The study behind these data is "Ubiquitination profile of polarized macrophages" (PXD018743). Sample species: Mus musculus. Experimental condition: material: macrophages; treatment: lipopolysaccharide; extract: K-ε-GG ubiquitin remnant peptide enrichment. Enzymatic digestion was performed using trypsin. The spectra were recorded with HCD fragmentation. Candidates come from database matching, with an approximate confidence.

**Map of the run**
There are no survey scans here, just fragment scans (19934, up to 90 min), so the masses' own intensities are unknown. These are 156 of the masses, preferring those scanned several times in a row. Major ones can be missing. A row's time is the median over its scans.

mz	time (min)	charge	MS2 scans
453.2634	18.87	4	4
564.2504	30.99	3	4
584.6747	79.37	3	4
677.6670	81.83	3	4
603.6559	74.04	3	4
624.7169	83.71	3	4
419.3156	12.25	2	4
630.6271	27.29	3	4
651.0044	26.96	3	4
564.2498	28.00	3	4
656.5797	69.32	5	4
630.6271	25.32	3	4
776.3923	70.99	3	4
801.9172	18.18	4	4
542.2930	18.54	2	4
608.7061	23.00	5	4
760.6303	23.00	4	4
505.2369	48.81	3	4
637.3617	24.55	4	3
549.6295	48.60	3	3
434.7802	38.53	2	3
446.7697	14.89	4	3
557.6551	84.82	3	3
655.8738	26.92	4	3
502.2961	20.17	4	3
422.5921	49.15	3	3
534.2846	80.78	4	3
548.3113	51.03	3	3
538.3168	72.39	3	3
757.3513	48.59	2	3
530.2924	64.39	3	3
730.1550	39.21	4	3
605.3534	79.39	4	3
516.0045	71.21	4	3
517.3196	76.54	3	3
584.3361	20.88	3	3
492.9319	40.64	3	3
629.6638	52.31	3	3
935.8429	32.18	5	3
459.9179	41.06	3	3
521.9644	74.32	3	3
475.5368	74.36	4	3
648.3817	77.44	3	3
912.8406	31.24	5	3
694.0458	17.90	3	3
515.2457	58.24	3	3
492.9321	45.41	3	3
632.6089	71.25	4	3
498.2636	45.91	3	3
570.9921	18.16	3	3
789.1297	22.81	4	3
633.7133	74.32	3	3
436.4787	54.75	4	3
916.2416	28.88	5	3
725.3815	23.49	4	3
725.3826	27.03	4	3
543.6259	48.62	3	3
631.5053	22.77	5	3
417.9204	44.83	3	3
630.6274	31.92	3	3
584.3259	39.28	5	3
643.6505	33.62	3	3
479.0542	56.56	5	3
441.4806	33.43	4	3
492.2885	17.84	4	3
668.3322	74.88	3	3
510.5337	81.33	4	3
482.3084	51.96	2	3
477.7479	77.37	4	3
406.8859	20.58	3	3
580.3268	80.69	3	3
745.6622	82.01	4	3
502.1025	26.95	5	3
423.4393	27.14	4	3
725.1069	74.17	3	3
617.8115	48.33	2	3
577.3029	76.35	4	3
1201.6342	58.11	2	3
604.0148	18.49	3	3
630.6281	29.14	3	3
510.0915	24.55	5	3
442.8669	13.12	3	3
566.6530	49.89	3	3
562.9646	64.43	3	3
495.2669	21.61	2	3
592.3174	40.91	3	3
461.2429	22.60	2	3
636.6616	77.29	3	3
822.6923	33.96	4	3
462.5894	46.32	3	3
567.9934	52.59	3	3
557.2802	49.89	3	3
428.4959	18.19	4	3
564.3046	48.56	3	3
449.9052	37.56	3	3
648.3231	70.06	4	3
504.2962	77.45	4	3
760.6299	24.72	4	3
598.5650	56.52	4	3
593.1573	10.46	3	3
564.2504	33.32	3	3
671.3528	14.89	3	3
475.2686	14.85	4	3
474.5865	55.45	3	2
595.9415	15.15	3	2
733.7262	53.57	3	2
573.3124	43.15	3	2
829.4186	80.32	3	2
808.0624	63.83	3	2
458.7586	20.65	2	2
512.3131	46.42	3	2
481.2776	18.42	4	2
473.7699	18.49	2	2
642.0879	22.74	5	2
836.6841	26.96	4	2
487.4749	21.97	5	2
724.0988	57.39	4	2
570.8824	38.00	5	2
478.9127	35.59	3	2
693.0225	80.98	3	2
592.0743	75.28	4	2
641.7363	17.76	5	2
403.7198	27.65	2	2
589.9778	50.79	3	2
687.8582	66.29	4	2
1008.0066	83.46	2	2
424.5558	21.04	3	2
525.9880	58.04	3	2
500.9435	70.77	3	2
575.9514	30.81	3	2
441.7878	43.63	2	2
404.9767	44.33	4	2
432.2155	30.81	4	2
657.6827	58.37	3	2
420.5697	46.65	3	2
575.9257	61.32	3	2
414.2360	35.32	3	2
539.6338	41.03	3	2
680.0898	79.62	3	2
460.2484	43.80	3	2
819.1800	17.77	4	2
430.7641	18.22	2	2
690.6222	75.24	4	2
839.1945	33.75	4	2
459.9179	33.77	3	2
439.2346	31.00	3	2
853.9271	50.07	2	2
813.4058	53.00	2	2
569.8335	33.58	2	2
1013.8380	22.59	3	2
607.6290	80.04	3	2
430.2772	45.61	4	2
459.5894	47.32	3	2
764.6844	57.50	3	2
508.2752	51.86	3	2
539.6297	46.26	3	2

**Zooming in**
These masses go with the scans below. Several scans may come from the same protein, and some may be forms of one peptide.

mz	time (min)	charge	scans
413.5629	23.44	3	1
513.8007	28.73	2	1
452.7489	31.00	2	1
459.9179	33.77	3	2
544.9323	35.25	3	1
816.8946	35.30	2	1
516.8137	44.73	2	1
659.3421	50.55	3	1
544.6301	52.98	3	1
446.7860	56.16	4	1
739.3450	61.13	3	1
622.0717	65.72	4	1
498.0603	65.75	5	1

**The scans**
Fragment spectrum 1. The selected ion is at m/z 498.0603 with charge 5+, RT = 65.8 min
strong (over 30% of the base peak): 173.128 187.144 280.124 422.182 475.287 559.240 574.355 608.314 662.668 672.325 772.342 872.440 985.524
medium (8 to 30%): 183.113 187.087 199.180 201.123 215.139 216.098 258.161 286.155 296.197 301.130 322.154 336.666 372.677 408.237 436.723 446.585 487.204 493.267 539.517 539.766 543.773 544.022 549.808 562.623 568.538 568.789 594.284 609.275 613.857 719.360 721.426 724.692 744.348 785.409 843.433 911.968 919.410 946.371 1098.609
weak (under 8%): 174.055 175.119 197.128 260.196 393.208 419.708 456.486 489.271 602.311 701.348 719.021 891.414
Explained peaks: TV-CO internal 173.128 | y(1) 175.119 | TV-H2O internal 183.113 | y(4)^3+ 187.087 | a(2) 187.144 | b(2)-H2O 197.128 | TV internal 201.123 | b(2) 215.139 | VW-CO internal 258.161 | y(4)^2+ 280.124 | VW internal 286.155 | b(3)-H2O 296.197 | YH internal 301.130 | y(5)^2+ 336.666 | y(6)^2+ 393.208 | y(3) 422.182 | y(7)^2+ 436.723 | y(8)^2+ 493.267 | y(9)^2+ 549.808 | y(4) 559.240 | y(14)^3+ 562.623 | y(15)^3+ 608.314 | y(10)^2+ 613.857 | y(16)^3+ 662.668 | y(5) 672.325 | y(17)^3+ 724.692 | y(6) 785.409 | y(14)^2+ 843.433 | y(7) 872.440 | y(15)^2+ 911.968 | y(8) 985.524 | y(9) 1098.609
Shortlist:
1. LTVWYHSDEQKLISIIHSC[Carbamidomethyl]R selected as M+1: 99%
From: Extended synaptotagmin-1 (Esyt1, Q3U7R1)

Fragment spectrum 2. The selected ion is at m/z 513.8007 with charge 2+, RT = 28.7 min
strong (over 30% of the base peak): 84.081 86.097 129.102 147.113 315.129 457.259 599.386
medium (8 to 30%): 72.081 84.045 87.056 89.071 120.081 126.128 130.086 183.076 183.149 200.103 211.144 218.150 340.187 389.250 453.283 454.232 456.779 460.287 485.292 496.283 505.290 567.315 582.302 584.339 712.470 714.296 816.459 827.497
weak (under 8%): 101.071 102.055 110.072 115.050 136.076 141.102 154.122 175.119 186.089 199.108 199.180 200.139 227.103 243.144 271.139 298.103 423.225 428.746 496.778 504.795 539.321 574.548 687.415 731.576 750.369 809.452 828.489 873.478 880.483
Explained peaks: immonium Q-NH3 84.045 | immonium K-NH3 84.081 | immonium L/I 86.097 | immonium Q 101.071 | y(1)-H2O 129.102 | y(1)-NH3 130.086 | y(1) 147.113 | b(2)-NH3 183.076 | b(2) 200.103 | b(3)-NH3 298.103 | b(3) 315.129 | y(2) 389.250 | PLK[GG] internal 453.283 | QDLP internal 454.232 | prec-H2O^2+ 504.795 | prec-NH3^2+ 505.290 | y(4) 599.386 | y(5) 712.470 | y(6) 827.497 | b(7) 880.483
Shortlist:
1. AQDLPLK[GG]K: 98%
From: Extended synaptotagmin-1 (Esyt1, Q3U7R1)

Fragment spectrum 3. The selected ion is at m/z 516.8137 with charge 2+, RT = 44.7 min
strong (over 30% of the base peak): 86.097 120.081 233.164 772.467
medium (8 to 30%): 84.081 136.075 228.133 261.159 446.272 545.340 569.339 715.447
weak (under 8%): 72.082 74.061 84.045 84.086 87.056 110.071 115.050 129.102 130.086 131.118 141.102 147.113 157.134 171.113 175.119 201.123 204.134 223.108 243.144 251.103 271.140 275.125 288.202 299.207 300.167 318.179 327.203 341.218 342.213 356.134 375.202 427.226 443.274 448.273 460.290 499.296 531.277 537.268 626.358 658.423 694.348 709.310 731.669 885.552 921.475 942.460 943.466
Explained peaks: immonium V 72.082 | immonium K-NH3 84.081 | immonium L/I 86.097 | GG-CO internal 87.056 | GG internal 115.050 | immonium F 120.081 | y(1)-H2O 129.102 | y(1)-NH3 130.086 | y(1) 147.113 | LG internal 171.113 | y(2) 204.134 | LGG internal 228.133 | a(2) 233.164 | b(2) 261.159 | b(3)-H2O 300.167 | b(3) 318.179 | GGLV internal 327.203 | LGGL internal 341.218 | VK[GG] internal 342.213 | b(4) 375.202 | y(8)^2+ 443.274 | y(3) 446.272 | y(4) 545.340 | b(6)-H2O 569.339 | y(5) 658.423 | y(6) 715.447 | y(7) 772.467 | y(8) 885.552
Shortlist:
1. FLGGLVK[GG]GK: 99%
From: Extended synaptotagmin-1 (Esyt1, Q3U7R1)

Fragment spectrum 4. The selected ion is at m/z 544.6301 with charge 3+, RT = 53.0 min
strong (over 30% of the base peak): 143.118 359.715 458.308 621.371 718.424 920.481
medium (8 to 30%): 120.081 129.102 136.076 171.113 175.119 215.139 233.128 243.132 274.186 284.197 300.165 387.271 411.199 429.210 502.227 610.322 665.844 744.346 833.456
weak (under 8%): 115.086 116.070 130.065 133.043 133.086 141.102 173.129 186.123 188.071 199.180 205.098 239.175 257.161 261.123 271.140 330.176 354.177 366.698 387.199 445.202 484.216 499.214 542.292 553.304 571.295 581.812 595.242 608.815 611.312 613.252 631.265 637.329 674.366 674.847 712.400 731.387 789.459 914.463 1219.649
Explained peaks: immonium Y 136.076 | a(2) 143.118 | b(2) 171.113 | y(1) 175.119 | IE-CO internal 215.139 | PY-CO internal 233.128 | IE internal 243.132 | y(2)-NH3 257.161 | PY internal 261.123 | y(2) 274.186 | b(3) 284.197 | GK[GG] internal 300.165 | K[GG]S internal 330.176 | y(6)^2+ 359.715 | GK[GG]S internal 387.199 | y(3) 387.271 | EGK[GG]-H2O internal 411.199 | EGK[GG] internal 429.210 | K[GG]SD internal 445.202 | y(4) 458.308 | GK[GG]SD internal 502.227 | IEGK[GG] internal 542.292 | y(9)^2+ 581.812 | y(10)^2+ 610.322 | y(5) 621.371 | y(11)-H2O^2+ 665.844 | y(11)^2+ 674.847 | b(6) 712.400 | y(6) 718.424 | y(12)^2+ 731.387 | y(7) 833.456 | b(8) 914.463 | y(8) 920.481 | y(10) 1219.649
Shortlist:
1. GLIEGK[GG]SDPYALVR: 99%
From: Extended synaptotagmin-1 (Esyt1, Q3U7R1)

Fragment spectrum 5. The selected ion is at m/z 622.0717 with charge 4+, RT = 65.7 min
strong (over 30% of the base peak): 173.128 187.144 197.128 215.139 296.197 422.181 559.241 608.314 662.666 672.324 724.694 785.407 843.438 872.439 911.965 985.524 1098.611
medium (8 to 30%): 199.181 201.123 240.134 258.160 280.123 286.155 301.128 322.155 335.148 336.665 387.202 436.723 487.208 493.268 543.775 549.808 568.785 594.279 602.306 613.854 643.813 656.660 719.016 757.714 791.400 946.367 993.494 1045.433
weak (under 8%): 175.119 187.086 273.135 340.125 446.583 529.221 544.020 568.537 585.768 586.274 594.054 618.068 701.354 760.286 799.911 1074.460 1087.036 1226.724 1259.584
Explained peaks: TV-CO internal 173.128 | y(1) 175.119 | y(4)^3+ 187.086 | a(2) 187.144 | b(2)-H2O 197.128 | TV internal 201.123 | b(2) 215.139 | VW-CO internal 258.160 | YH-CO internal 273.135 | y(4)^2+ 280.123 | VW internal 286.155 | b(3)-H2O 296.197 | YH internal 301.128 | y(2) 335.148 | y(5)^2+ 336.665 | HSD internal 340.125 | TVW internal 387.202 | y(3) 422.181 | y(7)^2+ 436.723 | WYH internal 487.208 | y(8)^2+ 493.268 | y(17)^4+ 543.775 | y(9)^2+ 549.808 | y(4) 559.241 | y(18)^4+ 568.537 | y(18)^4+ isotope 568.785 | VWYH internal 586.274 | y(15)^3+ 608.314 | y(10)^2+ 613.854 | y(16)^3+ 662.666 | y(5) 672.324 | y(17)^3+ 724.694 | y(18)^3+ 757.714 | y(6) 785.407 | y(19)^3+ 791.400 | y(13)^2+ 799.911 | y(14)^2+ 843.438 | y(7) 872.439 | y(15)^2+ 911.965 | y(8) 985.524 | y(16)^2+ 993.494 | y(9) 1098.611 | b(10) 1259.584
Shortlist:
1. LTVWYHSDEQKLISIIHSC[Carbamidomethyl]R: 99%
From: Extended synaptotagmin-1 (Esyt1, Q3U7R1)

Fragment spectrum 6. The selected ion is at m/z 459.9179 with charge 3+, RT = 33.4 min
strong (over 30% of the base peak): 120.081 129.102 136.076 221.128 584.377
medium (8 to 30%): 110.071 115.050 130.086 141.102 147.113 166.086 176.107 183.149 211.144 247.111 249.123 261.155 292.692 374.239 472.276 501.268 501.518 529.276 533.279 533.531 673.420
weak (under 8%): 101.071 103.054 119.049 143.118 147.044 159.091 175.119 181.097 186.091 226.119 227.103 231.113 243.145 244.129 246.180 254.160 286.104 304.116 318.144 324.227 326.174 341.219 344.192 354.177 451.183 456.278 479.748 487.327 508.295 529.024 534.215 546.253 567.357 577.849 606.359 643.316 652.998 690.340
Explained peaks: immonium F 120.081 | y(1)-H2O 129.102 | y(1)-NH3 130.086 | y(1) 147.113 | PI-CO internal 183.149 | PI internal 211.144 | a(2) 221.128 | b(2)-H2O 231.113 | y(2)-H2O 243.145 | y(2)-NH3 244.129 | b(2) 249.123 | y(2) 261.155 | TSD-H2O internal 286.104 | y(5)^2+ 292.692 | TSD internal 304.116 | b(3)-H2O 318.144 | PII internal 324.227 | IIN internal 341.219 | TK[GG] internal 344.192 | y(3) 374.239 | b(4) 451.183 | y(4) 487.327 | b(5)-H2O 534.215 | SDTK[GG] internal 546.253 | y(5) 584.377
Shortlist:
1. FTSDTK[GG]PIINK: 99%
From: Nuclear pore complex protein Nup93 (Nup93, Q8BJ71)

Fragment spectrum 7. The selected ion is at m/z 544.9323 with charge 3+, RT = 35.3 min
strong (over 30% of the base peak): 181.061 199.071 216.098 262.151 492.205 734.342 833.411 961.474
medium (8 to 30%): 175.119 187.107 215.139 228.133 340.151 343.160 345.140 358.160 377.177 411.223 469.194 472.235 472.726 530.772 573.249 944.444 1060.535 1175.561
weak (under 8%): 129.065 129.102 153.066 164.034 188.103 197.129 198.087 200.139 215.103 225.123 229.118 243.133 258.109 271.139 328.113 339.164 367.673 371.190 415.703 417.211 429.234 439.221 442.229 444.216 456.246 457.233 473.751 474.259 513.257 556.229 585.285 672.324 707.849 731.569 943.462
Explained peaks: y(1) 175.119 | DV-CO internal 187.107 | a(2) 188.103 | b(2)-H2O 198.087 | b(2)-NH3 199.071 | VQ-CO internal 200.139 | DV internal 215.103 | EL-CO internal 215.139 | b(2) 216.098 | EL-H2O internal 225.123 | VQ internal 228.133 | LD internal 229.118 | EL internal 243.133 | QE internal 258.109 | y(2) 262.151 | b(3)-NH3 328.113 | ELD-H2O internal 340.151 | DVQ internal 343.160 | b(3) 345.140 | ELD internal 358.160 | y(5)^2+ 367.673 | QEL internal 371.190 | y(3) 377.177 | y(6)^2+ 417.211 | DVQV internal 442.229 | LDVQ internal 456.246 | y(7)-H2O^2+ 472.235 | y(7)-NH3^2+ 472.726 | y(4) 492.205 | y(8)^2+ 530.772 | b(5)-NH3 556.229 | b(5) 573.249 | b(6) 672.324 | y(5) 734.342 | y(6) 833.411 | y(7)-H2O 943.462 | y(7)-NH3 944.444 | y(7) 961.474 | y(8) 1060.535 | y(9) 1175.561
Shortlist:
1. SQELDVQVK[GG]DDSR: 99%
From: Extended synaptotagmin-1 (Esyt1, Q3U7R1)

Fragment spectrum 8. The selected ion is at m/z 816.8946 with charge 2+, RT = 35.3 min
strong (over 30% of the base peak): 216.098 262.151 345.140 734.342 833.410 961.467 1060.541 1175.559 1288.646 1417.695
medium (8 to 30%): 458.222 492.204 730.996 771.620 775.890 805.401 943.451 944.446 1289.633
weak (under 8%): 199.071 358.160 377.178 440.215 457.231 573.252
The same neutral mass as scan 7, at another charge and at about the same time. The peaks in common include that scan's y(2), y(3), y(4), y(5), y(6), y(7), y(8) and y(9).
Explained peaks: b(2)-NH3 199.071 | b(2) 216.098 | y(2) 262.151 | b(3) 345.140 | ELD internal 358.160 | y(3) 377.178 | b(4)-H2O 440.215 | ELDV internal 457.231 | b(4) 458.222 | y(4) 492.204 | b(5) 573.252 | y(5) 734.342 | y(6) 833.410 | y(7)-H2O 943.451 | y(7)-NH3 944.446 | y(7) 961.467 | y(8) 1060.541 | y(9) 1175.559 | y(10) 1288.646 | y(11) 1417.695
Shortlist:
1. SQELDVQVK[GG]DDSR: 99%
From: Extended synaptotagmin-1 (Esyt1, Q3U7R1)

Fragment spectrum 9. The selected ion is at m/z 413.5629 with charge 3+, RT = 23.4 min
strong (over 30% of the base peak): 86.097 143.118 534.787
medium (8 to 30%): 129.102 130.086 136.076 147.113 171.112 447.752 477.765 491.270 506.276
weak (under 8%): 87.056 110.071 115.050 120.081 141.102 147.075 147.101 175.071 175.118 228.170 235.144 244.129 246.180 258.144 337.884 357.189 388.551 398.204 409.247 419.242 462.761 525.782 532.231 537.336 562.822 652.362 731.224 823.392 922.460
Explained peaks: immonium L/I 86.097 | y(1)-H2O 129.102 | y(1)-NH3 130.086 | immonium Y 136.076 | a(2) 143.118 | SS-CO internal 147.075 | y(1) 147.113 | b(2) 171.112 | SS internal 175.071 | y(2)-H2O 228.170 | DK internal 244.129 | y(2) 246.180 | b(3) 258.144 | y(3) 409.247 | y(6)^2+ 447.752 | y(7)^2+ 491.270 | y(8)-H2O^2+ 525.782 | SSK[GG]D internal 532.231 | y(8)^2+ 534.787 | y(4) 537.336 | y(5) 652.362
Shortlist:
1. GLSSK[GG]DKYVK: 99%
From: Extended synaptotagmin-1 (Esyt1, Q3U7R1)

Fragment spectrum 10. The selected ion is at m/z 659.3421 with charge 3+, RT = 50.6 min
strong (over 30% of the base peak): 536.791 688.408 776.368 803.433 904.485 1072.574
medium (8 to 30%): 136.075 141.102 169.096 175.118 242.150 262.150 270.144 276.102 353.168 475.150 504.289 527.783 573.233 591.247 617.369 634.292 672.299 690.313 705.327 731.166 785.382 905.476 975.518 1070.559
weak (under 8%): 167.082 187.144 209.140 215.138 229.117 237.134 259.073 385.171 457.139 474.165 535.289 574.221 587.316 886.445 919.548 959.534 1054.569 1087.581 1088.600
Explained peaks: PA-CO internal 141.102 | PA internal 169.096 | y(1) 175.118 | LT-CO internal 187.144 | LT internal 215.138 | b(2)-NH3 259.073 | y(2) 262.150 | TPA internal 270.144 | b(2) 276.102 | PATD internal 385.171 | b(4)-H2O 474.165 | b(4)-NH3 475.150 | y(3) 504.289 | y(9)-H2O^2+ 527.783 | y(9)^2+ 536.791 | b(5)-H2O 573.233 | b(5)-NH3 574.221 | y(10)^2+ 587.316 | b(5) 591.247 | y(4) 617.369 | b(6)-H2O 672.299 | y(5) 688.408 | b(6) 690.313 | b(7)-H2O 785.382 | y(6) 803.433 | b(8)-H2O 886.445 | y(7) 904.485 | y(8) 975.518 | y(9)-H2O 1054.569 | y(9) 1072.574
Shortlist:
1. QM[Oxidation]TDVVLTPATDALK[GG]SR: 99%
From: Nuclear pore complex protein Nup93 (Nup93, Q8BJ71)

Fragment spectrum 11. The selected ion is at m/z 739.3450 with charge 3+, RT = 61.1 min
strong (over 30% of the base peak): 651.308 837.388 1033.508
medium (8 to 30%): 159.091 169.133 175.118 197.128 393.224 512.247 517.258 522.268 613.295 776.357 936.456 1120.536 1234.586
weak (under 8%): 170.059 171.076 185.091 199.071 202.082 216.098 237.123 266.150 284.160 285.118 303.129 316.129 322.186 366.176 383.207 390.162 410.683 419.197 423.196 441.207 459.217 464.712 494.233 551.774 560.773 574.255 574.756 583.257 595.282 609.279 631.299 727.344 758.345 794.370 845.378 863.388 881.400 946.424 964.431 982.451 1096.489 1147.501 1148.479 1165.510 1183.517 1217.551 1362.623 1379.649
Explained peaks: immonium W 159.091 | PV-CO internal 169.133 | y(1) 175.118 | SP internal 185.091 | PV internal 197.128 | b(2)-H2O 199.071 | NS internal 202.082 | TN internal 216.098 | SPV-H2O internal 266.150 | SPV internal 284.160 | STN-H2O internal 285.118 | STN internal 303.129 | WE internal 316.129 | y(2) 322.186 | PVW internal 383.207 | STNS internal 390.162 | y(3) 393.224 | y(6)-NH3^2+ 410.683 | y(6)^2+ 419.197 | b(7)^2+ 441.207 | b(3) 459.217 | b(4)-H2O 512.247 | y(8)^2+ 517.258 | y(4) 522.268 | y(9)-H2O^2+ 551.774 | y(9)^2+ 560.773 | b(10)-H2O^2+ 583.257 | y(10)-NH3^2+ 609.279 | b(5)-H2O 613.295 | b(5) 631.299 | y(5) 651.308 | b(6)-H2O 776.357 | b(6) 794.370 | y(6) 837.388 | b(7)-H2O 863.388 | b(7) 881.400 | y(7) 936.456 | b(8)-H2O 964.431 | b(8) 982.451 | y(8) 1033.508 | b(9) 1096.489 | y(9) 1120.536 | b(10)-H2O 1165.510 | b(10) 1183.517 | y(10)-NH3 1217.551 | y(10) 1234.586 | b(12)-NH3 1362.623 | b(12) 1379.649
Shortlist:
1. ESK[GG]ATYSTNSPVWEEAFR: 99%
From: Extended synaptotagmin-1 (Esyt1, Q3U7R1)

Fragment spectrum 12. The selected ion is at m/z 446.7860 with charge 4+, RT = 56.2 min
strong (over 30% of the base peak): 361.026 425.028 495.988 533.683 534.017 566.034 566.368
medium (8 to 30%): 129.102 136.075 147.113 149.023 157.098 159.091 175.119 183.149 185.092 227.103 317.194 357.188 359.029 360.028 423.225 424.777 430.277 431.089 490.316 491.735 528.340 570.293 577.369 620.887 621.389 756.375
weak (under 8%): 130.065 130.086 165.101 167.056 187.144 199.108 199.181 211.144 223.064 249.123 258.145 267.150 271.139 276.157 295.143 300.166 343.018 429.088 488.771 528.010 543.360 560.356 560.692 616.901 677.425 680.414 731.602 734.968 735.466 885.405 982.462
Explained peaks: a(2) 157.098 | y(1) 175.119 | b(2) 185.092 | y(3)-NH3 300.166 | y(3) 317.194 | y(15)^4+ 424.777 | y(15)^4+ isotope 425.028 | y(4) 430.277 | y(13)^3+ 495.988 | y(14)^3+ 533.683 | y(14)^3+ isotope 534.017 | y(5) 543.360 | y(15)^3+ 566.034 | y(15)^3+ isotope 566.368 | y(11)^2+ 616.901 | b(11)^2+ 620.887 | b(11)^2+ isotope 621.389 | b(12)^2+ 677.425 | y(6) 680.414 | y(13)-NH3^2+ 734.968 | y(13)-NH3^2+ isotope 735.466
Shortlist:
1. SPLPRGIIRIHLLAAR selected as M+1: 99%
From: Extended synaptotagmin-1 (Esyt1, Q3U7R1)

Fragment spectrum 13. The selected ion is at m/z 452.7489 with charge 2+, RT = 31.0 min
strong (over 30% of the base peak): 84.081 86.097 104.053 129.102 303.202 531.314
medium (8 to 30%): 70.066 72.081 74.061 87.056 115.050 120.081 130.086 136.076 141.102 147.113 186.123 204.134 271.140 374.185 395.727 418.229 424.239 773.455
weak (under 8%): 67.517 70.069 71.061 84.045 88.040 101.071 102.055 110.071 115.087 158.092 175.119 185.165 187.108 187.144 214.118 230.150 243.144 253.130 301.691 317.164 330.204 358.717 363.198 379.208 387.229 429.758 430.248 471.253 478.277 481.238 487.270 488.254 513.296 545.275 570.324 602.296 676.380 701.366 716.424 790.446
Explained peaks: immonium V 72.081 | immonium K-NH3 84.081 | immonium L/I 86.097 | immonium D 88.040 | immonium M 104.053 | y(1)-H2O 129.102 | y(1)-NH3 130.086 | y(1) 147.113 | y(2)-H2O 186.123 | y(2)-NH3 187.108 | y(2) 204.134 | y(3) 303.202 | b(2) 374.185 | y(6)^2+ 387.229 | y(4) 418.229 | K[GG]LD internal 471.253 | b(3) 487.270 | y(5) 531.314 | K[GG]LDV internal 570.324 | b(4) 602.296 | b(5) 701.366 | y(6) 773.455
Shortlist:
1. MK[GG]LDVGK: 99%
From: Extended synaptotagmin-1 (Esyt1, Q3U7R1)

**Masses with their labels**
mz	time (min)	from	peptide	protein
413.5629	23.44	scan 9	GLSSK[GG]DKYVK	Esyt1
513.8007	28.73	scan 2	AQDLPLK[GG]K	Esyt1
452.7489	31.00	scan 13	MK[GG]LDVGK	Esyt1
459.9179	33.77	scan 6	FTSDTK[GG]PIINK	Nup93
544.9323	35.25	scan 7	SQELDVQVK[GG]DDSR	Esyt1
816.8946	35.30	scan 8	SQELDVQVK[GG]DDSR	Esyt1
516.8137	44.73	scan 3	FLGGLVK[GG]GK	Esyt1
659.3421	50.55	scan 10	QM[Oxidation]TDVVLTPATDALK[GG]SR	Nup93
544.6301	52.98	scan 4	GLIEGK[GG]SDPYALVR	Esyt1
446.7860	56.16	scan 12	SPLPRGIIRIHLLAAR selected as M+1	Esyt1
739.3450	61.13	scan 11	ESK[GG]ATYSTNSPVWEEAFR	Esyt1
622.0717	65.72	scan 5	LTVWYHSDEQKLISIIHSC[Carbamidomethyl]R	Esyt1
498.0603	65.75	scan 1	LTVWYHSDEQKLISIIHSC[Carbamidomethyl]R selected as M+1	Esyt1

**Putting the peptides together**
- Scans 1, 2, 3, 4, 5, 7, 8, 9, 11, 12 and 13: 9 peptides of Extended synaptotagmin-1 (Esyt1, Q3U7R1). These scans cover residues 314-353, 406-412, 477-484, 503-520, 528-540, 652-660 and 965-984 of its 1092 residues.
- Scans 6 and 10: 2 peptides of Nuclear pore complex protein Nup93 (Nup93, Q8BJ71). These scans cover residues 229-245 and 601-611 of its 819 residues.